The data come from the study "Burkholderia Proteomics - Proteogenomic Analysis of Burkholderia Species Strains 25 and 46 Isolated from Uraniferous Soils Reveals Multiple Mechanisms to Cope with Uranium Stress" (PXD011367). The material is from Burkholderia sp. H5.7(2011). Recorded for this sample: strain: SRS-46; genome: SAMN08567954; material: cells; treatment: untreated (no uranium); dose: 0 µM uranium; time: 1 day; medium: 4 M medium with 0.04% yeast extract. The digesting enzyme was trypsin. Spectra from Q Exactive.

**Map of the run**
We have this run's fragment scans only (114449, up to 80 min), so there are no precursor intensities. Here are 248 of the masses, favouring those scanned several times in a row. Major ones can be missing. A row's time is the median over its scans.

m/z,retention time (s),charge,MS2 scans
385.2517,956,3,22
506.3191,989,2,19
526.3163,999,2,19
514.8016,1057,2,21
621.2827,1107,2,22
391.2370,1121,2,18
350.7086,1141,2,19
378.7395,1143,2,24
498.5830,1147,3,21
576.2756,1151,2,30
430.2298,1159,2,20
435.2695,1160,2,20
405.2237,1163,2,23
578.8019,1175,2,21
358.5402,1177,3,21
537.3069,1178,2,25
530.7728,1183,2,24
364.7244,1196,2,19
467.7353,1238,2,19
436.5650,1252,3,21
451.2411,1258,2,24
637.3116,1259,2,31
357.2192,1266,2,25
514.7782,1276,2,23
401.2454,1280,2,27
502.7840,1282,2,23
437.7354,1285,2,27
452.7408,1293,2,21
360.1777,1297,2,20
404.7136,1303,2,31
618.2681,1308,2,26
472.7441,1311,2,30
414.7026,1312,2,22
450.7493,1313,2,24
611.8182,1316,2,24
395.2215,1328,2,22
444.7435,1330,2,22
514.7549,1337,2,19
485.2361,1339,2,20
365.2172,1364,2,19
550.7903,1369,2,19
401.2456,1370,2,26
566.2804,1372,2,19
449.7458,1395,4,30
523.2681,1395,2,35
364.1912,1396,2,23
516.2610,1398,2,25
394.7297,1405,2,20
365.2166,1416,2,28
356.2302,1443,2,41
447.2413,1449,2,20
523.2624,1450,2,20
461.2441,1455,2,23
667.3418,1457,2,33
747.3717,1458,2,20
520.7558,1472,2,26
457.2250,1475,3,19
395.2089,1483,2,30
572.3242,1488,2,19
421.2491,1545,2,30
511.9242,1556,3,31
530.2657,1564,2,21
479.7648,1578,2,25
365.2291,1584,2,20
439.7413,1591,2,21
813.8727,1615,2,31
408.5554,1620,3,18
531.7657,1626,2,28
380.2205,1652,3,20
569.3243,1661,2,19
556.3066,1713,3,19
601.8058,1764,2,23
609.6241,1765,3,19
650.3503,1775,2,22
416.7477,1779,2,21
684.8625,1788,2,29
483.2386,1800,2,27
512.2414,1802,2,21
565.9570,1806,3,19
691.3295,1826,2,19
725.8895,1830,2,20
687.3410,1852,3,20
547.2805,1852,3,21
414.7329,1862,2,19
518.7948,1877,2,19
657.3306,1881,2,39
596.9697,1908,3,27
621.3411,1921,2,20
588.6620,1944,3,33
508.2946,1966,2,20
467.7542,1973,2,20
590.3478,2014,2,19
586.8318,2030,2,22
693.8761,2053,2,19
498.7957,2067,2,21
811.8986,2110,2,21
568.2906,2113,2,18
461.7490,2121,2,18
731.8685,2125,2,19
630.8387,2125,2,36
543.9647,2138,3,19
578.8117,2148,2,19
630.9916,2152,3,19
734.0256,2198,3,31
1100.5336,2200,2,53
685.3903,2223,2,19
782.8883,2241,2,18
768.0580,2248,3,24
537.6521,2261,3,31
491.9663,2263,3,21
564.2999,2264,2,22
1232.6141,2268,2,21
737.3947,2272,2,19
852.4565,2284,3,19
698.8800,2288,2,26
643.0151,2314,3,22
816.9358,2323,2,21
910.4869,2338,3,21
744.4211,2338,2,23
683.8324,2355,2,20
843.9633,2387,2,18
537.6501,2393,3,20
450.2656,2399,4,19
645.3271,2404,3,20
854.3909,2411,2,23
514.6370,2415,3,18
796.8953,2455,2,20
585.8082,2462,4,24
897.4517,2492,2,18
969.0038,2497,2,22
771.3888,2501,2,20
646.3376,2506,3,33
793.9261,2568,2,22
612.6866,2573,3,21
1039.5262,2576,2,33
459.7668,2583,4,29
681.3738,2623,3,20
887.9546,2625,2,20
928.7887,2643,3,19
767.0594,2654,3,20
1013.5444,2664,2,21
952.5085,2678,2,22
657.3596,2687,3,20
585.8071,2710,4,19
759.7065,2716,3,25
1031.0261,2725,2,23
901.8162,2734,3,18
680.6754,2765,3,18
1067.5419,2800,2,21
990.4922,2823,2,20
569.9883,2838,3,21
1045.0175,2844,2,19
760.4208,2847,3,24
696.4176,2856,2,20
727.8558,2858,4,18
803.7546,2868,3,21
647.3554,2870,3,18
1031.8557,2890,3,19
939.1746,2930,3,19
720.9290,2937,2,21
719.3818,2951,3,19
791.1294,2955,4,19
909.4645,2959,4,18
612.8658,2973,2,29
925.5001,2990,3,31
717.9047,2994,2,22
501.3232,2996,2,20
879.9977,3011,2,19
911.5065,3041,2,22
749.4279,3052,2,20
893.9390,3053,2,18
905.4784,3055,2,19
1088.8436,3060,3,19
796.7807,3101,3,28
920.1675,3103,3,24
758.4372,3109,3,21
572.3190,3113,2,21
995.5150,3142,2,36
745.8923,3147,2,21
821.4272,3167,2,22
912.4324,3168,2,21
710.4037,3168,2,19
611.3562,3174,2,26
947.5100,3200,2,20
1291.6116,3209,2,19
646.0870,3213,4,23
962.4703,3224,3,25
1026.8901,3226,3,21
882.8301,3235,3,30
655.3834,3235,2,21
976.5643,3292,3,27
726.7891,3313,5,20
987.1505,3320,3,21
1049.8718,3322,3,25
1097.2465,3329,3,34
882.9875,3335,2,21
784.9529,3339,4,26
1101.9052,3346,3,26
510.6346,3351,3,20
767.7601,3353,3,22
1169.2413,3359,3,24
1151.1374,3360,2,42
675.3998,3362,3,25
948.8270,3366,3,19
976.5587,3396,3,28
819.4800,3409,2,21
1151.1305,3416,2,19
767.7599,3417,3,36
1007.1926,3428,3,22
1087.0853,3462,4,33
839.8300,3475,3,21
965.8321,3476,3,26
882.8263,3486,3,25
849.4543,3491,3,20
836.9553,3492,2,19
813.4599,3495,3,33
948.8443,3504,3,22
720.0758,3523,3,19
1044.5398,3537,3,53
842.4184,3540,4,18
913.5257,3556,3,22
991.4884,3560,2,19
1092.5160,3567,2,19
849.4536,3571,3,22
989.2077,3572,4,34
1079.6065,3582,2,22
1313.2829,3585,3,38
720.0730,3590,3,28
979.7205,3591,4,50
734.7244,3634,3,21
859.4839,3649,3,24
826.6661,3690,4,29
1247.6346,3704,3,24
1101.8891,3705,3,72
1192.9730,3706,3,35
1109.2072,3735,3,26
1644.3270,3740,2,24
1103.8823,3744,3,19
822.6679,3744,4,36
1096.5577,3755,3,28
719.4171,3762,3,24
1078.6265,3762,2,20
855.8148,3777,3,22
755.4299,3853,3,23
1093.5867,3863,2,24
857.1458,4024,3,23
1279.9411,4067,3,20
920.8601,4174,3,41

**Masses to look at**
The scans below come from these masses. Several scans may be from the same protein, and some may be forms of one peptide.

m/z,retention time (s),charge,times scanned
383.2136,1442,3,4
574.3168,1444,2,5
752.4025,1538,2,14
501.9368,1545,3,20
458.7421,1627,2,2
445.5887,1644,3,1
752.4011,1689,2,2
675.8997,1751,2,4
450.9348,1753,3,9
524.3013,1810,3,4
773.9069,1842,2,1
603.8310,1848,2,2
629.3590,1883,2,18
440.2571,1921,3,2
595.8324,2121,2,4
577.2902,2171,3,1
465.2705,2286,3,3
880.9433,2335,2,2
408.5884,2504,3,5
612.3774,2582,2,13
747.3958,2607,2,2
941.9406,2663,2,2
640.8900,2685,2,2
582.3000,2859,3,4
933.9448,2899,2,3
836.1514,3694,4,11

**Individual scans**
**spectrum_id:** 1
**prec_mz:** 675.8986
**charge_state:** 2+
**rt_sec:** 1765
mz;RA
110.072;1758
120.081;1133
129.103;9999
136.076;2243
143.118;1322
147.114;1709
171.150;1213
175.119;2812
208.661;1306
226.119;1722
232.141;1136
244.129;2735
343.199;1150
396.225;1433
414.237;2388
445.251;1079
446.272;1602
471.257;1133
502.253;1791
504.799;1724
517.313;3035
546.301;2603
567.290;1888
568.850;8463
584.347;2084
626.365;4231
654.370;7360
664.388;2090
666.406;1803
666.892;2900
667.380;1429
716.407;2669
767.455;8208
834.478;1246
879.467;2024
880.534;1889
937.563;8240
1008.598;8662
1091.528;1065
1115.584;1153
Match: VDKAGIIHATIGR (prob. 0.99)
From: Large ribosomal subunit protein uL1 (rplA, A0AB74D9C5, Burkholderia ubonensis)
Labelled peaks: 110.072: immonium H | 175.119: y1 | 232.141: y2 | 244.129: int DK | 343.199: b3 | 396.225: b4-H2O | 414.237: b4 | 446.272: y4 | 471.257: b5 | 504.799: y10 2+ | 517.313: y5 | 568.850: y11 2+ | 584.347: b6 | 626.365: y12 2+ | 654.370: y6 | 666.892: precursor-H2O 2+ | 667.380: precursor-NH3 2+ | 767.455: y7 | 834.478: b8 | 880.534: y8 | 937.563: y9 | 1008.598: y10

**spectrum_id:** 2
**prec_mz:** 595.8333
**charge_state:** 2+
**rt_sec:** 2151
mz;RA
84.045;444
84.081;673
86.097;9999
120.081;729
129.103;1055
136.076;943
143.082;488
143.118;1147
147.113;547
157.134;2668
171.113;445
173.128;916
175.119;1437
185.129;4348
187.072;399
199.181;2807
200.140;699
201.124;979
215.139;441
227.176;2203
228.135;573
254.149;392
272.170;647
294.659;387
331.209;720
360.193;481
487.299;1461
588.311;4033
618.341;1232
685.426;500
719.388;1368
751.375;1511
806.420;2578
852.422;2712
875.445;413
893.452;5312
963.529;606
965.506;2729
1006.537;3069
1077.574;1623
Match: IALSSTMGVGVR (prob. 0.99)
From: Large ribosomal subunit protein uL1 (rplA, A0AB74D9C5, Burkholderia ubonensis)
Labelled peaks: 86.097: immonium L/I | 157.134: a2 | 173.128: int LS-CO | 175.119: y1 | 185.129: b2 | 201.124: int LS | 331.209: y3 | 487.299: y5 | 618.341: y6 | 719.388: y7 | 806.420: y8 | 875.445: y9-H2O | 893.452: y9 | 1006.537: y10 | 1077.574: y11

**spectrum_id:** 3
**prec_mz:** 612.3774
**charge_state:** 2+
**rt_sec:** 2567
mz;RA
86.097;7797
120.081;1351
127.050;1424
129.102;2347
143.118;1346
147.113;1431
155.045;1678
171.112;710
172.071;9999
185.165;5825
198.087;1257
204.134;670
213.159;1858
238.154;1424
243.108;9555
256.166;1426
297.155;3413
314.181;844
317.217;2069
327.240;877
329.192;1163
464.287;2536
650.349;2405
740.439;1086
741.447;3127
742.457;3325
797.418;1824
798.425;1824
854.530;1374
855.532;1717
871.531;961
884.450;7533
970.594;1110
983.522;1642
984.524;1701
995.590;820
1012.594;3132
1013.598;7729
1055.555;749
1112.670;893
Match: IVGTLGQILGPR (prob. 0.65)
From: Large ribosomal subunit protein uL1 (rplA, A0AB74D9C5, Burkholderia ubonensis), if the peptide is right
Labelled peaks: 86.097: immonium L/I | 185.165: a2 | 213.159: b2 | 329.192: y3 | 740.439: y7
Probably co-isolated: GNAVSFGEFGLK, 2+, precursor 613.31. Ions: 147.113: y1 | 172.071: b2 | 243.108: b3 | 317.217: y3 | 464.287: y4 | 650.349: y6 | 797.418: y7 | 884.450: y8 | 983.522: y9

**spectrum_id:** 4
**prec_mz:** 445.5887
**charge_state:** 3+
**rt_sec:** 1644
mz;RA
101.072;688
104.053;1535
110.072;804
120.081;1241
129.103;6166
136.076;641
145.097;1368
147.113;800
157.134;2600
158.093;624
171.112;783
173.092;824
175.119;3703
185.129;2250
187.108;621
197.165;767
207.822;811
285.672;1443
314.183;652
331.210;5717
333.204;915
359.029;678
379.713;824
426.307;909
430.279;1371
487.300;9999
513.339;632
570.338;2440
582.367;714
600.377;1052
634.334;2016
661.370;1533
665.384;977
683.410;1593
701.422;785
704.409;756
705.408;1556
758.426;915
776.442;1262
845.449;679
Relative to scan 2, the neutral mass is about 144.09 Da heavier. Recurring here: that scan's y1, y3 and y5.
Match: KIALSSTM(+15.99)GVGVR (prob. 0.99)
From: Large ribosomal subunit protein uL1 (rplA, A0AB74D9C5, Burkholderia ubonensis)
Labelled peaks: 104.053: immonium M | 157.134: int IA-CO | 158.093: y1-NH3 | 175.119: y1 | 185.129: int IA | 314.183: y3-NH3 | 331.210: y3 | 426.307: b4 | 430.279: y4 | 487.300: y5 | 513.339: b5 | 570.338: y6-CH4SO | 582.367: b6-H2O | 600.377: b6 | 634.334: y6 | 683.410: b7-H2O | 701.422: b7 | 845.449: y9-CH4SO

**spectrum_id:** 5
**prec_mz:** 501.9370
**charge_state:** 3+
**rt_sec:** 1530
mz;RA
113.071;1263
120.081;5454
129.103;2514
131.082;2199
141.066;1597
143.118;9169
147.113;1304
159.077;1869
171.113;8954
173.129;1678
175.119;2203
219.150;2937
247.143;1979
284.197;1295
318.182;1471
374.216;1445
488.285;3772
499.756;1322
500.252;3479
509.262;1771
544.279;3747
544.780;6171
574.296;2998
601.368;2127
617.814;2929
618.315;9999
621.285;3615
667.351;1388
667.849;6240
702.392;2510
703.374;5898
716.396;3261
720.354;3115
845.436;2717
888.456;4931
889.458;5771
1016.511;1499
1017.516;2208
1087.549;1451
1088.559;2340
Match: VAVFAQGEKAEQAR (prob. 0.99)
From: Large ribosomal subunit protein uL1 (rplA, A0AB74D9C5, Burkholderia ubonensis)
Labelled peaks: 120.081: immonium F | 143.118: a2 | 171.113: b2 | 175.119: y1 | 219.150: int VF-CO | 247.143: int VF | 318.182: int AVF | 374.216: y3 | 488.285: b5 | 499.756: y9-H2O 2+ | 500.252: y9-NH3 2+ | 544.279: y10 2+ | 574.296: y5 | 617.814: y11 2+ | 667.351: y12 2+ | 702.392: y6 | 888.456: y8 | 1016.511: y9 | 1087.549: y10

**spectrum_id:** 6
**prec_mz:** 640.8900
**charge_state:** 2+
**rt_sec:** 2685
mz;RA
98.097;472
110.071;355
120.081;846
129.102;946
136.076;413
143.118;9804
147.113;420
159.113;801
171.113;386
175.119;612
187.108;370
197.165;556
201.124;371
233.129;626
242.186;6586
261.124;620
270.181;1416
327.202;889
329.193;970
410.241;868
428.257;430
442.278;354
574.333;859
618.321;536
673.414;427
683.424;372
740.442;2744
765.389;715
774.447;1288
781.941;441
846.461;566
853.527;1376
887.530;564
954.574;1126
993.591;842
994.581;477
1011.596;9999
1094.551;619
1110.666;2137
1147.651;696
Match: (+57.02)-IVGTLGQILGPR (prob. 0.75)
From: Large ribosomal subunit protein uL1 (rplA, A0AB74D9C5, Burkholderia ubonensis), if the peptide is right
Labelled peaks: 143.118: a1 | 171.113: b1 | 175.119: y1 | 242.186: a2 | 270.181: b2 | 327.202: b3 | 329.193: y3 | 410.241: b4-H2O | 442.278: y4 | 683.424: y6 | 740.442: y7 | 853.527: y8 | 954.574: y9 | 993.591: y10-H2O | 1011.596: y10 | 1110.666: y11

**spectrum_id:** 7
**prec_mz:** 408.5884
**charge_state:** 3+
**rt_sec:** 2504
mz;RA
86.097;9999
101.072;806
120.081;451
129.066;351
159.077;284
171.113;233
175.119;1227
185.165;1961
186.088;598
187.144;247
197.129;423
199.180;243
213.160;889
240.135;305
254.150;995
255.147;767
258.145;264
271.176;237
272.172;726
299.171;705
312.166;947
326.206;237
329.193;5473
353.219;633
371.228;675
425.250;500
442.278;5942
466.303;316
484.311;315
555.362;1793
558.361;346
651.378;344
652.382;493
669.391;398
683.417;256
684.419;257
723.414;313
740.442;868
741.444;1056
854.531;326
Match: IVGTLGQILGPR (prob. 0.99)
From: Large ribosomal subunit protein uL1 (rplA, A0AB74D9C5, Burkholderia ubonensis)
Labelled peaks: 86.097: immonium L/I | 101.072: immonium Q | 159.077: int GT | 171.113: int LG | 175.119: y1 | 185.165: a2 | 186.088: int GQ | 213.160: b2 | 240.135: int VGT-H2O | 255.147: y2-NH3 | 258.145: int VGT | 272.172: y2 | 299.171: int LGQ | 312.166: y3-NH3 | 329.193: y3 | 353.219: b4-H2O | 371.228: b4 | 425.250: y4-NH3 | 442.278: y4 | 466.303: b5-H2O | 484.311: b5 | 555.362: y5 | 651.378: b7-H2O | 669.391: b7 | 683.417: y6 | 723.414: y7-NH3 | 740.442: y7

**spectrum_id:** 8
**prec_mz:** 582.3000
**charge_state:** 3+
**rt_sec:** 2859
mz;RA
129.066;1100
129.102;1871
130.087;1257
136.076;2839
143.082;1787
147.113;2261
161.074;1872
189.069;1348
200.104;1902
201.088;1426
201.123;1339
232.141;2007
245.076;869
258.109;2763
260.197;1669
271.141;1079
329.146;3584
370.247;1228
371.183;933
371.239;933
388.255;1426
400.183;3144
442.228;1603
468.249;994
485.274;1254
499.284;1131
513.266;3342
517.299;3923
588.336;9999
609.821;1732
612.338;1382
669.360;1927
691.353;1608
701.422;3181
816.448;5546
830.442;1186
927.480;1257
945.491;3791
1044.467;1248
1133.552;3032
Match: AAGAEIVGMEDLAEQIK (prob. 0.99)
From: Large ribosomal subunit protein uL1 (rplA, A0AB74D9C5, Burkholderia ubonensis)
Labelled peaks: 129.066: int AG | 129.102: y1-H2O | 130.087: y1-NH3 | 143.082: b2 | 147.113: y1 | 161.074: int GM-CO | 189.069: int GM | 200.104: b3 | 201.088: int AE | 245.076: int ED | 258.109: int EQ | 260.197: y2 | 271.141: b4 | 329.146: int AEQ | 370.247: y3-H2O | 388.255: y3 | 400.183: b5 | 442.228: int LAEQ | 485.274: a6 | 499.284: y4-H2O | 513.266: b6 | 517.299: y4 | 588.336: y5 | 612.338: b7 | 669.360: b8 | 701.422: y6 | 816.448: y7 | 927.480: y8-H2O | 945.491: y8 | 1044.467: b11 | 1133.552: y10

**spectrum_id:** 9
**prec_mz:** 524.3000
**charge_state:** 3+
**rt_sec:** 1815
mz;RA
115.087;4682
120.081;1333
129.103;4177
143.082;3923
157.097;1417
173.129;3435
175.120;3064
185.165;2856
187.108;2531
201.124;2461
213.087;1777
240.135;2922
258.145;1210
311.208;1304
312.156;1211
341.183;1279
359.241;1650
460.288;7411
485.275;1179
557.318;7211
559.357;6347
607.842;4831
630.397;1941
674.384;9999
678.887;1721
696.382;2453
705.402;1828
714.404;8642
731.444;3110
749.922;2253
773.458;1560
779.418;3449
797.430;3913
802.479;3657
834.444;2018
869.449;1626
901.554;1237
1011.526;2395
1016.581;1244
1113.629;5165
Match: VGTVTPDVATAVKNAK (prob. 0.99)
From: Large ribosomal subunit protein uL1 (rplA, A0AB74D9C5, Burkholderia ubonensis)
Labelled peaks: 129.103: a2 | 157.097: b2 | 201.124: y2-NH3 | 213.087: int PD | 240.135: b3-H2O | 258.145: b3 | 312.156: int PDV | 460.288: y4 | 557.318: y11 2+ | 559.357: y5 | 607.842: y12 2+ | 630.397: y6 | 731.444: y7 | 802.479: y8 | 901.554: y9 | 1016.581: y10 | 1113.629: y11

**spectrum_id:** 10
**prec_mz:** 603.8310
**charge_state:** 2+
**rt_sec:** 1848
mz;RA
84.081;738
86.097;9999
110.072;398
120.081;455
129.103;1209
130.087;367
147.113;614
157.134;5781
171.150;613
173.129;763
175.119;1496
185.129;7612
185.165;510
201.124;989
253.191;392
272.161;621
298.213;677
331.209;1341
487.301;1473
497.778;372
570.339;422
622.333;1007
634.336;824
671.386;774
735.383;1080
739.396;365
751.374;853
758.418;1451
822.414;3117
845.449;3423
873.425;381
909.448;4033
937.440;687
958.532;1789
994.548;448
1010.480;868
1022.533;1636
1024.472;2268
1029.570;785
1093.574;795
Against scan 2, this peptide measures about 16.00 Da heavier. Recurring here: that scan's b2, y1, y3 and y5. Shifted by that mass: that scan's y6 to 634.336, y7 to 735.383, y8 to 822.414, y9 to 909.448, y10 to 1022.533.
Match: IALSSTM(+15.99)GVGVR (prob. 0.99)
From: Large ribosomal subunit protein uL1 (rplA, A0AB74D9C5, Burkholderia ubonensis)
Labelled peaks: 86.097: immonium L/I | 157.134: a2 | 173.129: int LS-CO | 175.119: y1 | 185.129: b2 | 201.124: int LS | 272.161: int ALS | 298.213: b3 | 331.209: y3 | 487.301: y5 | 570.339: y6-CH4SO | 634.336: y6 | 671.386: y7-CH4SO | 735.383: y7 | 758.418: y8-CH4SO | 822.414: y8 | 845.449: y9-CH4SO | 909.448: y9 | 958.532: y10-CH4SO | 1022.533: y10 | 1029.570: y11-CH4SO | 1093.574: y11

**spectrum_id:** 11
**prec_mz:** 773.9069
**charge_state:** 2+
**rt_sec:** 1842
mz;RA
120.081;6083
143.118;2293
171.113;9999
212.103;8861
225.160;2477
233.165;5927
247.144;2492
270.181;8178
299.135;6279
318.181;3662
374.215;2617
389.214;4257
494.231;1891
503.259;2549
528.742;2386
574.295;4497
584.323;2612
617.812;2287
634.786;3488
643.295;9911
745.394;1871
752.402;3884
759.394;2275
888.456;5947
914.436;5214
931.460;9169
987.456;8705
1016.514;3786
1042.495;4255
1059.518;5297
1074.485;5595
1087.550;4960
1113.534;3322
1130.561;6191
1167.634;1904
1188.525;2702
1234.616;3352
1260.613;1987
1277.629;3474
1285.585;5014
Against scan 5, this peptide measures about 43.01 Da heavier. Recurring here: that scan's b2, y3 and y5. Moved by the same mass: that scan's y6 to 745.394, y8 to 931.460, y9 to 1059.518, y10 to 1130.561.
Match: VAVFAQGEK(+43.01)AEQAR (prob. 0.90)
From: Large ribosomal subunit protein uL1 (rplA, A0AB74D9C5, Burkholderia ubonensis)
Labelled peaks: 120.081: immonium F | 143.118: a2 | 171.113: b2 | 247.144: int VF | 270.181: b3 | 318.181: int AVF | 374.215: y3 | 503.259: y4 | 574.295: y5 | 745.394: y6 | 914.436: y8-NH3 | 931.460: y8 | 1042.495: y9-NH3 | 1059.518: y9 | 1113.534: y10-NH3 | 1130.561: y10 | 1277.629: y11

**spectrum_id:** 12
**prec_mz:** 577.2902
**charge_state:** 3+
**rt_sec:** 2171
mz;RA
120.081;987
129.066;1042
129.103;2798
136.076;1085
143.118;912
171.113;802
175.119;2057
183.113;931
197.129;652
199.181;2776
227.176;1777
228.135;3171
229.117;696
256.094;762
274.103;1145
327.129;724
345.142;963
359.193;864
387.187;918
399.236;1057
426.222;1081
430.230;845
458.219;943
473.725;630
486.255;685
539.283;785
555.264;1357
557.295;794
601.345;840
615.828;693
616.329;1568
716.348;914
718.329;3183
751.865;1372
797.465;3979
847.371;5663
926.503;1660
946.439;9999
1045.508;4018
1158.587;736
Match: AGVAGTDLVVEYENHR (prob. 0.99)
From: Exopolysaccharide biosynthesis protein YbjH (WM16_16900, A0A108CEV3, Burkholderia ubonensis)
Labelled peaks: 129.066: b2 | 136.076: immonium Y | 143.118: int VA-CO | 171.113: int VA | 175.119: y1 | 228.135: b3 | 229.117: int DL | 256.094: int GTD-H2O | 274.103: int GTD | 345.142: int AGTD | 387.187: int GTDL | 426.222: y3 | 473.725: y7 2+ | 555.264: y4 | 716.348: y12 2+ | 718.329: y5 | 751.865: y13 2+ | 847.371: y6 | 946.439: y7 | 1045.508: y8 | 1158.587: y9

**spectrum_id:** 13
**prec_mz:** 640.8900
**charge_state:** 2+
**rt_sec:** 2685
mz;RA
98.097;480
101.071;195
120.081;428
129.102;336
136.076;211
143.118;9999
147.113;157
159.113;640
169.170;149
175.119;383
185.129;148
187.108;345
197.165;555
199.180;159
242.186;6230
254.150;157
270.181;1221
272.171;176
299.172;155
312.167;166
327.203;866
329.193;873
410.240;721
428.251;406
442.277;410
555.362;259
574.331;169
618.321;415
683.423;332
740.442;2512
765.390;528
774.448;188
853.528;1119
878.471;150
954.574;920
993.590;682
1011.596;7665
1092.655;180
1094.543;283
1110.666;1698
Relative to scan 7, this peptide measures about 57.02 Da heavier. Recurring here: scan 7's y1, y2, y3, y4, y5, y6 and y7. Moved by the same mass: that scan's b2 to 270.181, b4 to 428.251.
Match: (+57.02)-IVGTLGQILGPR (prob. 0.80)
From: Large ribosomal subunit protein uL1 (rplA, A0AB74D9C5, Burkholderia ubonensis), if the peptide is right
Labelled peaks: 101.071: immonium Q | 143.118: a1 | 175.119: y1 | 242.186: a2 | 270.181: b2 | 272.171: y2 | 299.172: int LGQ | 312.167: y3-NH3 | 327.203: b3 | 329.193: y3 | 410.240: b4-H2O | 428.251: b4 | 442.277: y4 | 555.362: y5 | 683.423: y6 | 740.442: y7 | 853.528: y8 | 954.574: y9 | 993.590: y10-H2O | 1011.596: y10 | 1092.655: y11-H2O | 1110.666: y11

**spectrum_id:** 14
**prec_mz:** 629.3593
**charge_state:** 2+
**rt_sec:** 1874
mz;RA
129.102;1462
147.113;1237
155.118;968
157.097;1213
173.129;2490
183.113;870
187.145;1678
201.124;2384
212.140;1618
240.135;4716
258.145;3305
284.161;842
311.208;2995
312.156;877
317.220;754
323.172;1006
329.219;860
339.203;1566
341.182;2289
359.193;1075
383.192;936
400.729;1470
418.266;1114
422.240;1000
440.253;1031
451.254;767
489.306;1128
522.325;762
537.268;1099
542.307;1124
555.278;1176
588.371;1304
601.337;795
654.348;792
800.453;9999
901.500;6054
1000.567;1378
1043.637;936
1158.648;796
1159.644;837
Relative to scan 9, this peptide measures about 313.17 Da lighter. Recurring here: that scan's b2 and b3. Moved by the same mass: that scan's y4 to 147.113 (y1 here), y6 to 317.220 (y3 here), y7 to 418.266 (y4 here), y8 to 489.306 (y5 here), y9 to 588.371 (y6 here).
Match: VGTVTPDVATAVK (prob. 0.99)
From: Large ribosomal subunit protein uL1 (rplA, A0AB74D9C5, Burkholderia ubonensis)
Labelled peaks: 129.102: a2 | 147.113: y1 | 157.097: b2 | 173.129: int TV-CO | 183.113: int TV-H2O | 201.124: int TV | 240.135: b3-H2O | 258.145: b3 | 312.156: int PDV | 317.220: y3 | 339.203: b4-H2O | 359.193: int GTVT | 383.192: int PDVA | 400.729: y8 2+ | 418.266: y4 | 440.253: b5-H2O | 451.254: y9 2+ | 489.306: y5 | 542.307: y11-H2O 2+ | 555.278: int PDVATA | 588.371: y6 | 800.453: y8 | 901.500: y9 | 1000.567: y10 | 1158.648: y12 | 1159.644: y12 M+1

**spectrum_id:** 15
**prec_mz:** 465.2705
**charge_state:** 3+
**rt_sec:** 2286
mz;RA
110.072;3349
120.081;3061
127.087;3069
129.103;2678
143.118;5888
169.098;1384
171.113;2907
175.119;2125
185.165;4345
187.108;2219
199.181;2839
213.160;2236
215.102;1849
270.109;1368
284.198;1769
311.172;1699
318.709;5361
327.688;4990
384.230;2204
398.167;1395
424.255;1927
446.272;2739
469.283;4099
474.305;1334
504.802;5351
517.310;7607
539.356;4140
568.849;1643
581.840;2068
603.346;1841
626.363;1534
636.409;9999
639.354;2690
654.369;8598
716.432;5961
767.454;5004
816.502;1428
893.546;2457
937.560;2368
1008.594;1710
Compared with scan 1, this peptide measures about 43.01 Da heavier. The peaks in common include that scan's y5, y6, y7, y9, y10, y10 2+, y11 2+ and y12 2+.
Match: (+43.01)-VDKAGIIHATIGR (prob. 0.60); VDK(+43.01)AGIIHATIGR (prob. 0.25)
Same sequence; the site is what is uncertain.
From: Large ribosomal subunit protein uL1 (rplA, A0AB74D9C5, Burkholderia ubonensis)
Labelled peaks for the first candidate: 110.072: immonium H | 143.118: int GI-CO | 171.113: int GI | 175.119: y1 | 284.198: int GII | 327.688: y6 2+ | 384.230: y7 2+ | 446.272: y4 | 469.283: y9 2+ | 504.802: y10 2+ | 517.310: y5 | 568.849: y11 2+ | 626.363: y12 2+ | 654.369: y6 | 767.454: y7 | 937.560: y9 | 1008.594: y10

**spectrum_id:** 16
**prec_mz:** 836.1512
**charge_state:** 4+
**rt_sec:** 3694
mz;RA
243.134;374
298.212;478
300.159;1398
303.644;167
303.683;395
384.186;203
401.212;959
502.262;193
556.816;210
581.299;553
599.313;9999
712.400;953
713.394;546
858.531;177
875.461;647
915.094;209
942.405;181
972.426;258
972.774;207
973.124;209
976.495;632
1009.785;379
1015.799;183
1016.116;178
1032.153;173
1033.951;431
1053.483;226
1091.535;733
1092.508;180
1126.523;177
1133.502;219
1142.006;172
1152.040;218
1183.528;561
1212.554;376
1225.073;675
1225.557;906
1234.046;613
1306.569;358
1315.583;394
Match: no peptide assigned

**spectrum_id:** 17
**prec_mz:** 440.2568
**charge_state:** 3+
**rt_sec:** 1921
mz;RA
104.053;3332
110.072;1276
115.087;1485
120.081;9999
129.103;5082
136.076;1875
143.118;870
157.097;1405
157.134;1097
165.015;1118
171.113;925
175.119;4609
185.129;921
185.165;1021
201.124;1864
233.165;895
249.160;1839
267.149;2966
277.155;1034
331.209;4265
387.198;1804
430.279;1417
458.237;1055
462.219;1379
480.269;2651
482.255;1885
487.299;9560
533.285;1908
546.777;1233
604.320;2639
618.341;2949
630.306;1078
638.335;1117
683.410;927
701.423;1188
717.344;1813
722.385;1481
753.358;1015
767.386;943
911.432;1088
Relative to scan 4, the neutral mass is about 16.00 Da lighter. The peaks in common include scan 4's b7, y1, y3, y4 and y5. Moved by the same mass: scan 4's y6 to 618.341.
Match: KIALSSTMGVGVR (prob. 0.90)
From: Large ribosomal subunit protein uL1 (rplA, A0AB74D9C5, Burkholderia ubonensis)
Labelled peaks: 104.053: immonium M | 175.119: y1 | 331.209: y3 | 430.279: y4 | 487.299: y5 | 618.341: y6 | 683.410: b7-H2O | 701.423: b7

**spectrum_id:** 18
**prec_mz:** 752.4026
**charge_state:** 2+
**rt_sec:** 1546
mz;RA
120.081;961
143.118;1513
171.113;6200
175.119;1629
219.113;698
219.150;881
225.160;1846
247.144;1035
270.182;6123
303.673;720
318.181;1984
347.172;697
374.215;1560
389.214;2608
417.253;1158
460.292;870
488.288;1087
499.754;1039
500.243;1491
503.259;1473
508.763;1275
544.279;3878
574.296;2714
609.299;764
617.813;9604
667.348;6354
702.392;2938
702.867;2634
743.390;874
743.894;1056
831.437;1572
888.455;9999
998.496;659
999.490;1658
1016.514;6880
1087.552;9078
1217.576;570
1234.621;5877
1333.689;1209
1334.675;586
Same neutral mass as scan 5, in a different charge state and at about the same time. Shared peaks include that scan's y5, y6, y8, y9, y10, y10 2+, y11 2+ and y12 2+.
Match: VAVFAQGEKAEQAR (prob. 0.99)
From: Large ribosomal subunit protein uL1 (rplA, A0AB74D9C5, Burkholderia ubonensis)
Labelled peaks: 120.081: immonium F | 143.118: a2 | 171.113: b2 | 175.119: y1 | 219.113: int FA | 219.150: int VF-CO | 247.144: int VF | 270.182: b3 | 318.181: int AVF | 347.172: int FAQ | 374.215: y3 | 417.253: b4 | 460.292: a5 | 488.288: b5 | 499.754: y9-H2O 2+ | 500.243: y9-NH3 2+ | 503.259: y4 | 508.763: y9 2+ | 544.279: y10 2+ | 574.296: y5 | 609.299: y11-NH3 2+ | 617.813: y11 2+ | 667.348: y12 2+ | 702.392: y6 | 702.867: y13 2+ | 743.390: precursor-H2O 2+ | 743.894: precursor-NH3 2+ | 831.437: y7 | 888.455: y8 | 998.496: y9-H2O | 999.490: y9-NH3 | 1016.514: y9 | 1087.552: y10 | 1234.621: y11 | 1333.689: y12

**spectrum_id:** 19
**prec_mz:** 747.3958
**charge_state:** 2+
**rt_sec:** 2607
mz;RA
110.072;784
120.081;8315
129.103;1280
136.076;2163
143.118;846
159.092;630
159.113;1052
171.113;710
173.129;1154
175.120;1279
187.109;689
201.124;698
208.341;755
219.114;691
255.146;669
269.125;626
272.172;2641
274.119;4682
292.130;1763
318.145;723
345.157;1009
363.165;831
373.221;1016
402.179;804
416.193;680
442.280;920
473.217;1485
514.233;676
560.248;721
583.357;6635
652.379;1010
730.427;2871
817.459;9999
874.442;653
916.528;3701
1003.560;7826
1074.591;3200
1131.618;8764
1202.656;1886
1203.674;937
Match: GSFAGASVSFPLTPR (prob. 0.99)
From: Exopolysaccharide biosynthesis protein YbjH (WM16_16900, A0A108CEV3, Burkholderia ubonensis)
Labelled peaks: 120.081: immonium F | 159.113: int SV-CO | 175.120: y1 | 187.109: int SV | 219.114: int FA | 255.146: y2-NH3 | 272.172: y2 | 274.119: b3-H2O | 292.130: b3 | 345.157: b4-H2O | 363.165: b4 | 373.221: y3 | 402.179: b5-H2O | 473.217: b6-H2O | 560.248: b7-H2O | 583.357: y5 | 730.427: y6 | 817.459: y7 | 916.528: y8 | 1003.560: y9 | 1074.591: y10 | 1131.618: y11 | 1202.656: y12

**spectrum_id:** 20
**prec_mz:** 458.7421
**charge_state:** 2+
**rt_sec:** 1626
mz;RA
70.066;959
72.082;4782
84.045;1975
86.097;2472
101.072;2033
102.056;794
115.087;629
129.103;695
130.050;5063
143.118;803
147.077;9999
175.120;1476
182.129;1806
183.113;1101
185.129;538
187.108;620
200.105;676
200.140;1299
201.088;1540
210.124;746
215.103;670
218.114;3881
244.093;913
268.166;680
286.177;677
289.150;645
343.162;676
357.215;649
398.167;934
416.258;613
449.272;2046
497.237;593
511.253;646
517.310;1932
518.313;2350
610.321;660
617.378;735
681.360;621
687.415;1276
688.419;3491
Match: VDQATLAAQ (prob. 0.99)
From: Large ribosomal subunit protein uL1 (rplA, A0AB74D9C5, Burkholderia ubonensis)
Labelled peaks: 72.082: immonium V | 84.045: immonium Q-NH3 | 86.097: immonium L/I | 101.072: immonium Q | 130.050: y1-NH3 | 147.077: y1 | 185.129: int LA | 187.108: a2 | 200.105: y2-H2O | 201.088: y2-NH3 | 215.103: b2 | 218.114: y2 | 244.093: int DQ | 268.166: int ATL-H2O | 286.177: int ATL | 289.150: y3 | 343.162: b3 | 357.215: int ATLA | 497.237: b5-H2O | 610.321: b6-H2O | 681.360: b7-H2O

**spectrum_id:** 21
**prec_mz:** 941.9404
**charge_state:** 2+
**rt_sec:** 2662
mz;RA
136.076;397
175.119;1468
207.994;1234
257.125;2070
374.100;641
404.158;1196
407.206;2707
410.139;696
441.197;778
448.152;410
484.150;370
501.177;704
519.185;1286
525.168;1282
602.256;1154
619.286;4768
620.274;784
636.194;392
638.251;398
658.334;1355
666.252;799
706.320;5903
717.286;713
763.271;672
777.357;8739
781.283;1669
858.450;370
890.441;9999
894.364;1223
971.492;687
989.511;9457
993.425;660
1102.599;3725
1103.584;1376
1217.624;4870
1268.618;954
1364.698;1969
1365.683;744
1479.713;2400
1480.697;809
Match: AGQM(+15.99)DFDIVIASPDTMR (prob. 0.99)
From: Large ribosomal subunit protein uL1 (rplA, A0AB74D9C5, Burkholderia ubonensis)
Labelled peaks: 175.119: y1 | 257.125: b3 | 404.158: b4 | 407.206: y3 | 410.139: int M(+15.99)DF | 448.152: int GQM(+15.99)D | 501.177: b5-H2O | 519.185: b5 | 525.168: int M(+15.99)DFD | 602.256: y5-NH3 | 619.286: y5 | 666.252: b6 | 706.320: y6 | 717.286: b7-CH4SO | 763.271: b7-H2O | 777.357: y7 | 781.283: b7 | 890.441: y8 | 894.364: b8 | 971.492: y9-H2O | 989.511: y9 | 993.425: b9 | 1102.599: y10 | 1217.624: y11 | 1364.698: y12 | 1479.713: y13

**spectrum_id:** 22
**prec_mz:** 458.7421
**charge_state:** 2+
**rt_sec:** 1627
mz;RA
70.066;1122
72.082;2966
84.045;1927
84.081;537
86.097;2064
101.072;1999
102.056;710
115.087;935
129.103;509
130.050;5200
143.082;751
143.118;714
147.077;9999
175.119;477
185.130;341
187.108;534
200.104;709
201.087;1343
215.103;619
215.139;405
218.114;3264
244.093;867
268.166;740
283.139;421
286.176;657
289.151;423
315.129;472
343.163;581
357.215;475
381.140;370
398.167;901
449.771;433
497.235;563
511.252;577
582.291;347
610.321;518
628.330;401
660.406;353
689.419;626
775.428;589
The same precursor as scan 20 and at about the same time. Shared peaks include scan 20's b2, b3, y1, y2 and y3.
Match: VDQATLAAQ (prob. 0.99)
From: Large ribosomal subunit protein uL1 (rplA, A0AB74D9C5, Burkholderia ubonensis)
Labelled peaks: 72.082: immonium V | 84.045: immonium Q-NH3 | 86.097: immonium L/I | 101.072: immonium Q | 115.087: int AA-CO | 130.050: y1-NH3 | 143.082: int AA | 147.077: y1 | 185.130: int LA | 187.108: a2 | 200.104: y2-H2O | 201.087: y2-NH3 | 215.103: b2 | 215.139: int TL | 218.114: y2 | 244.093: int DQ | 268.166: int ATL-H2O | 286.176: int ATL | 289.151: y3 | 315.129: int DQA | 343.163: b3 | 357.215: int ATLA | 497.235: b5-H2O | 610.321: b6-H2O | 628.330: b6

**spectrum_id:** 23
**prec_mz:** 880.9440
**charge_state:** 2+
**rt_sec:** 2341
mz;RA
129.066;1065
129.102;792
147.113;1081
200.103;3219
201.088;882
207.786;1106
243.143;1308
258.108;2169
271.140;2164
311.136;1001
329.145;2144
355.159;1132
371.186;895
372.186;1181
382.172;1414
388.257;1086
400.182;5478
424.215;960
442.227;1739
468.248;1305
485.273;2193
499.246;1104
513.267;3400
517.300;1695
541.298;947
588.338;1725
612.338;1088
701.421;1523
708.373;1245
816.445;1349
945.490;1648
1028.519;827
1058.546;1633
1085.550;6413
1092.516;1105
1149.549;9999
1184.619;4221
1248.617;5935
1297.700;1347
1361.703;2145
Against scan 8, this peptide measures about 16.00 Da heavier. Shared peaks include scan 8's b7, y1, y3, y4, y5, y6, y7 and y8. Shifted by that mass: that scan's y10 to 1149.549.
Match: AAGAEIVGM(+15.99)EDLAEQIK (prob. 0.99)
From: Large ribosomal subunit protein uL1 (rplA, A0AB74D9C5, Burkholderia ubonensis)
Labelled peaks: 129.066: int AG | 129.102: y1-H2O | 147.113: y1 | 200.103: b3 | 201.088: int AE | 258.108: int EQ | 271.140: b4 | 311.136: int AEQ-H2O | 329.145: int AEQ | 372.186: a5 | 382.172: b5-H2O | 388.257: y3 | 400.182: b5 | 442.227: int LAEQ | 485.273: a6 | 513.267: b6 | 517.300: y4 | 588.338: y5 | 612.338: b7 | 701.421: y6 | 816.445: y7 | 945.490: y8 | 1085.550: y10-CH4SO | 1092.516: y9 | 1149.549: y10 | 1184.619: y11-CH4SO | 1248.617: y11 | 1297.700: y12-CH4SO | 1361.703: y12

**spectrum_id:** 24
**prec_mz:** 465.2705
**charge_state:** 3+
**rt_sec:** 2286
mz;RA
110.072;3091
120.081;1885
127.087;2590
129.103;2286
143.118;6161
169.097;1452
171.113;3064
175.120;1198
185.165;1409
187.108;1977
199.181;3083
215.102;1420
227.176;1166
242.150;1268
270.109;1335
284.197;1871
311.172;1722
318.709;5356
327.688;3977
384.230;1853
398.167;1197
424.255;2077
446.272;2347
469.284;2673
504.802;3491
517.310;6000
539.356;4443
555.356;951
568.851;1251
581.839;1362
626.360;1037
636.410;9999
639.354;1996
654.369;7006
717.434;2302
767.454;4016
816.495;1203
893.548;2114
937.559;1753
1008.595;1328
Relative to scan 1, the neutral mass is about 43.01 Da heavier. The peaks in common include that scan's y5, y6, y7, y9, y10, y10 2+, y11 2+ and y12 2+.
Match: (+43.01)-VDKAGIIHATIGR (prob. 0.60); VDK(+43.01)AGIIHATIGR (prob. 0.20)
Same sequence; the site is what is uncertain.
From: Large ribosomal subunit protein uL1 (rplA, A0AB74D9C5, Burkholderia ubonensis), if the peptide is right
Labelled peaks for the first candidate: 110.072: immonium H | 175.120: y1 | 242.150: int AGI | 284.197: int GII | 327.688: y6 2+ | 384.230: y7 2+ | 446.272: y4 | 469.284: y9 2+ | 504.802: y10 2+ | 517.310: y5 | 568.851: y11 2+ | 581.839: b11 2+ | 626.360: y12 2+ | 654.369: y6 | 767.454: y7 | 937.559: y9 | 1008.595: y10

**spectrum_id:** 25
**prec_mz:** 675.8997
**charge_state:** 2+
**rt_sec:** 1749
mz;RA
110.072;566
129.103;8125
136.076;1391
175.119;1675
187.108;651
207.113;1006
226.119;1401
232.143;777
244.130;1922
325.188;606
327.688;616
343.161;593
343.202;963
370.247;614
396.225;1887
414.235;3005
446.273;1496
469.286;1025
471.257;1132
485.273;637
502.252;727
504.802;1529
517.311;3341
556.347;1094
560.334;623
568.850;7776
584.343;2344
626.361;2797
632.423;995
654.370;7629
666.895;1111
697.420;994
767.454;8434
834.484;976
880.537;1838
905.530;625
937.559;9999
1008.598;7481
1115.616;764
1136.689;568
Same precursor as scan 1 and at about the same time. Recurring here: that scan's y6, y7, y8, y9, y10, y10 2+, y11 2+ and y12 2+.
Match: VDKAGIIHATIGR (prob. 0.99)
From: Large ribosomal subunit protein uL1 (rplA, A0AB74D9C5, Burkholderia ubonensis)
Labelled peaks: 110.072: immonium H | 175.119: y1 | 187.108: a2 | 232.143: y2 | 244.130: int DK | 325.188: b3-H2O | 327.688: y6 2+ | 343.202: b3 | 370.247: int KAGI | 396.225: b4-H2O | 414.235: b4 | 446.273: y4 | 469.286: y9 2+ | 471.257: b5 | 504.802: y10 2+ | 517.311: y5 | 556.347: a6 | 560.334: b11 2+ | 568.850: y11 2+ | 584.343: b6 | 626.361: y12 2+ | 654.370: y6 | 666.895: precursor-H2O 2+ | 697.420: b7 | 767.454: y7 | 834.484: b8 | 880.537: y8 | 905.530: b9 | 937.559: y9 | 1008.598: y10 | 1136.689: y11

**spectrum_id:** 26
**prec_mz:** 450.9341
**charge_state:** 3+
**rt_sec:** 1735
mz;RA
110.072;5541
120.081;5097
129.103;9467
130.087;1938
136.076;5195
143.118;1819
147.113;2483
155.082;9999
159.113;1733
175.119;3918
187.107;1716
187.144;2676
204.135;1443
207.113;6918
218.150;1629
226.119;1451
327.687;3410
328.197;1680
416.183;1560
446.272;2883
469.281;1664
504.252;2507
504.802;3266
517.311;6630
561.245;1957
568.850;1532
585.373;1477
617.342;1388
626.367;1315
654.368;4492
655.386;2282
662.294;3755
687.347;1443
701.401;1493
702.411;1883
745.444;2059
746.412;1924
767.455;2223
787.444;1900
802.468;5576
Same neutral mass as scan 1, at another charge. Shared peaks include scan 1's y1, y4, y5, y6, y7, y10 2+, y11 2+ and y12 2+.
Match: VDKAGIIHATIGR (prob. 0.99)
From: Large ribosomal subunit protein uL1 (rplA, A0AB74D9C5, Burkholderia ubonensis)
Labelled peaks: 110.072: immonium H | 175.119: y1 | 187.107: a2 | 327.687: y6 2+ | 328.197: y3-NH3 | 446.272: y4 | 469.281: y9 2+ | 504.802: y10 2+ | 517.311: y5 | 568.850: y11 2+ | 626.367: y12 2+ | 654.368: y6 | 767.455: y7

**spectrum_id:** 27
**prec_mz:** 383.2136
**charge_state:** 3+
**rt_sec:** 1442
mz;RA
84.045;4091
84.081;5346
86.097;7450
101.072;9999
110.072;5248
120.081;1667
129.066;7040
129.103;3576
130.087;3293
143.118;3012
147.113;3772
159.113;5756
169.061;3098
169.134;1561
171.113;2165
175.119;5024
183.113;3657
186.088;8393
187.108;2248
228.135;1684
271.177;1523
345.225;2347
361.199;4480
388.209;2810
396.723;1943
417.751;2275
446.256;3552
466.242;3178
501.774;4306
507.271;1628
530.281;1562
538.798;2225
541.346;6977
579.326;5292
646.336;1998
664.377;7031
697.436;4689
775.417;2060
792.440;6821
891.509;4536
Match: AGQVQFRVDK (prob. 0.99)
From: Large ribosomal subunit protein uL1 (rplA, A0AB74D9C5, Burkholderia ubonensis)
Labelled peaks: 84.045: immonium Q-NH3 | 84.081: immonium K-NH3 | 101.072: a2 | 120.081: immonium F | 129.066: b2 | 129.103: y1-H2O | 130.087: y1-NH3 | 147.113: y1 | 186.088: int GQ | 228.135: int QV | 388.209: y6-NH3 2+ | 396.723: y6 2+ | 446.256: y7 2+ | 466.242: b5-H2O | 501.774: y8-NH3 2+ | 530.281: y9-NH3 2+ | 538.798: y9 2+ | 664.377: y5 | 775.417: y6-NH3 | 792.440: y6 | 891.509: y7

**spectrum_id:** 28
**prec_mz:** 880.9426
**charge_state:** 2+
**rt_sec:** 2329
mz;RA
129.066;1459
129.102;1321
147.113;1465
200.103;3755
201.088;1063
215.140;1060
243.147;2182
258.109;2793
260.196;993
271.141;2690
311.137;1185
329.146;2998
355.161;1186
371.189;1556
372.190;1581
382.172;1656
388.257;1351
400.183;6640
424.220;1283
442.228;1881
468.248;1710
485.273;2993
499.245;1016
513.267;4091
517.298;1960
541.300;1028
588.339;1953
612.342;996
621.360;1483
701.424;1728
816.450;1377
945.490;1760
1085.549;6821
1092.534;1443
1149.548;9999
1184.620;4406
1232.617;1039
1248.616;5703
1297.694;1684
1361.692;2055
The same precursor as scan 23 and at about the same time. Recurring here: that scan's y5, y6, y7, y8, y9, y10, y11 and y12.
Match: AAGAEIVGM(+15.99)EDLAEQIK (prob. 0.99)
From: Large ribosomal subunit protein uL1 (rplA, A0AB74D9C5, Burkholderia ubonensis)
Labelled peaks: 129.066: int AG | 129.102: y1-H2O | 147.113: y1 | 200.103: b3 | 201.088: int AE | 243.147: a4 | 258.109: int EQ | 260.196: y2 | 271.141: b4 | 311.137: int AEQ-H2O | 329.146: int AEQ | 372.190: a5 | 382.172: b5-H2O | 388.257: y3 | 400.183: b5 | 442.228: int LAEQ | 485.273: a6 | 513.267: b6 | 517.298: y4 | 588.339: y5 | 612.342: b7 | 701.424: y6 | 816.450: y7 | 945.490: y8 | 1085.549: y10-CH4SO | 1092.534: y9 | 1149.548: y10 | 1184.620: y11-CH4SO | 1248.616: y11 | 1297.694: y12-CH4SO | 1361.692: y12

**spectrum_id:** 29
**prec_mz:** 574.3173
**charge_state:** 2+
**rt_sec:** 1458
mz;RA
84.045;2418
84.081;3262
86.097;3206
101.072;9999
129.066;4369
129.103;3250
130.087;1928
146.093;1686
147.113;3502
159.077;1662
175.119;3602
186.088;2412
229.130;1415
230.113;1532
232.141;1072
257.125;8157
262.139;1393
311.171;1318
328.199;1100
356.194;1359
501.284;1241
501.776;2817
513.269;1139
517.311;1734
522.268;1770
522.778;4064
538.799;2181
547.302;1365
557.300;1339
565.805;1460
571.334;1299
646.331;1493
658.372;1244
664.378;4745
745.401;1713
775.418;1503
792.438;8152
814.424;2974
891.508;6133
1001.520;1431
Same neutral mass as scan 27, at another charge and at about the same time. Recurring here: scan 27's b2, y1, y5, y6, y7 and y9 2+.
Match: AGQVQFRVDK (prob. 0.99)
From: Large ribosomal subunit protein uL1 (rplA, A0AB74D9C5, Burkholderia ubonensis)
Labelled peaks: 84.045: immonium Q-NH3 | 84.081: immonium K-NH3 | 101.072: a2 | 129.066: b2 | 129.103: y1-H2O | 130.087: y1-NH3 | 147.113: y1 | 186.088: int GQ | 229.130: a3 | 257.125: b3 | 262.139: y2 | 328.199: a4 | 356.194: b4 | 501.284: y8-H2O 2+ | 501.776: y8-NH3 2+ | 517.311: y4 | 538.799: y9 2+ | 565.805: precursor-NH3 2+ | 664.378: y5 | 775.418: y6-NH3 | 792.438: y6 | 891.508: y7 | 1001.520: b9

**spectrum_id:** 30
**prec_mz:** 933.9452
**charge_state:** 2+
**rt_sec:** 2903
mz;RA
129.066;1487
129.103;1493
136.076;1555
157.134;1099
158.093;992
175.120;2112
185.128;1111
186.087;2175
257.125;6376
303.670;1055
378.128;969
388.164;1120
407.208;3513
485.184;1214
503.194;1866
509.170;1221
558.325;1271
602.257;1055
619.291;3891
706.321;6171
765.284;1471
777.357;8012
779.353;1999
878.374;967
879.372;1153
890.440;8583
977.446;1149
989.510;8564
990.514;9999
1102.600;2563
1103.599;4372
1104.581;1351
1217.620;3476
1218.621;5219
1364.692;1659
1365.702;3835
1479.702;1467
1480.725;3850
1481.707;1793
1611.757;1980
Compared with scan 21, this peptide measures about 15.99 Da lighter. Shared peaks include scan 21's y6, y7, y8, y9, y10, y11, y12 and y13. Shifted by that mass: that scan's b4 to 388.164, b5 to 503.194, b7 to 765.284, b8 to 878.374, b9 to 977.446.
Match: AGQMDFDIVIASPDTMR (prob. 0.99)
From: Large ribosomal subunit protein uL1 (rplA, A0AB74D9C5, Burkholderia ubonensis)
Labelled peaks: 129.066: b2 | 157.134: int IA-CO | 158.093: y1-NH3 | 175.120: y1 | 185.128: int IA | 186.087: int GQ | 257.125: b3 | 378.128: int DFD | 388.164: b4 | 407.208: y3 | 485.184: b5-H2O | 503.194: b5 | 509.170: int MDFD | 602.257: y5-NH3 | 619.291: y5 | 706.321: y6 | 765.284: b7 | 777.357: y7 | 878.374: b8 | 890.440: y8 | 977.446: b9 | 989.510: y9 | 990.514: y9 M+1 | 1102.600: y10 | 1217.620: y11 | 1218.621: y11 M+1 | 1364.692: y12 | 1479.702: y13

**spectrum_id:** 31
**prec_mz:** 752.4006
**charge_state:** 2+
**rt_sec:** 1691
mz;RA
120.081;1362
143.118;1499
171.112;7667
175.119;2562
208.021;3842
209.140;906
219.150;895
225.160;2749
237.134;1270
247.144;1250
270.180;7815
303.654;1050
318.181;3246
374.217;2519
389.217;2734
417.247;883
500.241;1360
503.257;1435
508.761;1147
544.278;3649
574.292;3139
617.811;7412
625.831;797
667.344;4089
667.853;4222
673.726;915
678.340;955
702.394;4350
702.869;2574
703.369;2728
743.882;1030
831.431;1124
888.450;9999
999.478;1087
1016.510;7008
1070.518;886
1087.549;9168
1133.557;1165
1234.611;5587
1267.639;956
The same neutral mass as scan 5, in a different charge state, but 3 min later. Recurring here: that scan's y5, y6, y8, y9, y10, y10 2+, y11 2+ and y12 2+.
Match: VAVFAQGEKAEQAR (prob. 0.99)
From: Large ribosomal subunit protein uL1 (rplA, A0AB74D9C5, Burkholderia ubonensis)
Labelled peaks: 120.081: immonium F | 143.118: a2 | 171.112: b2 | 175.119: y1 | 219.150: int VF-CO | 247.144: int VF | 270.180: b3 | 318.181: int AVF | 374.217: y3 | 389.217: int AVFA | 417.247: b4 | 500.241: y9-NH3 2+ | 503.257: y4 | 508.761: y9 2+ | 544.278: y10 2+ | 574.292: y5 | 617.811: y11 2+ | 667.344: y12 2+ | 702.394: y6 | 702.869: y13 2+ | 703.369: y13 2+ M+1 | 743.882: precursor-NH3 2+ | 831.431: y7 | 888.450: y8 | 999.478: y9-NH3 | 1016.510: y9 | 1070.518: y10-NH3 | 1087.549: y10 | 1234.611: y11

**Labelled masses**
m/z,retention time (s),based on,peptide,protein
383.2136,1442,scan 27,AGQVQFRVDK,rplA
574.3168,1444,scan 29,AGQVQFRVDK,rplA
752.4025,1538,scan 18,VAVFAQGEKAEQAR,rplA
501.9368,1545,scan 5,VAVFAQGEKAEQAR,rplA
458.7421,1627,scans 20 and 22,VDQATLAAQ,rplA
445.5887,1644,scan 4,KIALSSTM(+15.99)GVGVR,rplA
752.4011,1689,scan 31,VAVFAQGEKAEQAR,rplA
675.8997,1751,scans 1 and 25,VDKAGIIHATIGR,rplA
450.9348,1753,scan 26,VDKAGIIHATIGR,rplA
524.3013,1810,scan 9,VGTVTPDVATAVKNAK,rplA
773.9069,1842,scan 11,VAVFAQGEK(+43.01)AEQAR,rplA
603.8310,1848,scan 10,IALSSTM(+15.99)GVGVR,rplA
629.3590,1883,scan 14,VGTVTPDVATAVK,rplA
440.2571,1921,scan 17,KIALSSTMGVGVR,rplA
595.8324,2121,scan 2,IALSSTMGVGVR,rplA
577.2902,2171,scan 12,AGVAGTDLVVEYENHR,Exopolysaccharide biosynthesis protein YbjH (A0A108CEV3)
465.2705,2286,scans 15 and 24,(+43.01)-VDKAGIIHATIGR (uncertain),"rplA, if the peptide is right"
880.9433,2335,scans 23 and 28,AAGAEIVGM(+15.99)EDLAEQIK,rplA
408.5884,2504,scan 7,IVGTLGQILGPR,rplA
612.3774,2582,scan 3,IVGTLGQILGPR (uncertain),"rplA, if the peptide is right"
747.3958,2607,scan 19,GSFAGASVSFPLTPR,Exopolysaccharide biosynthesis protein YbjH (A0A108CEV3)
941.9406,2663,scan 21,AGQM(+15.99)DFDIVIASPDTMR,rplA
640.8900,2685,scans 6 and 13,(+57.02)-IVGTLGQILGPR (uncertain),"rplA, if the peptide is right"
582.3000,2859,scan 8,AAGAEIVGMEDLAEQIK,rplA
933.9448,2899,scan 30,AGQMDFDIVIASPDTMR,rplA
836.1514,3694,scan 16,no label,-

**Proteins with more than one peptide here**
- Scans 1, 2, 4, 5, 7, 8, 9, 10, 11, 14, 15, 17, 18, 20, 21, 22, 23, 25, 26, 27, 28, 29, 30 and 31: 11 peptides of Large ribosomal subunit protein uL1 (rplA, A0AB74D9C5, Burkholderia ubonensis). These scans cover residues 75-134, 142-177 and 211-232 of its 232 residues. Scans 3, 6, 13 and 24 may belong here too.
- Scans 12 and 19: 2 peptides of Exopolysaccharide biosynthesis protein YbjH (WM16_16900, A0A108CEV3, Burkholderia ubonensis). These scans cover residues 367-382 and 659-673 of its 773 residues.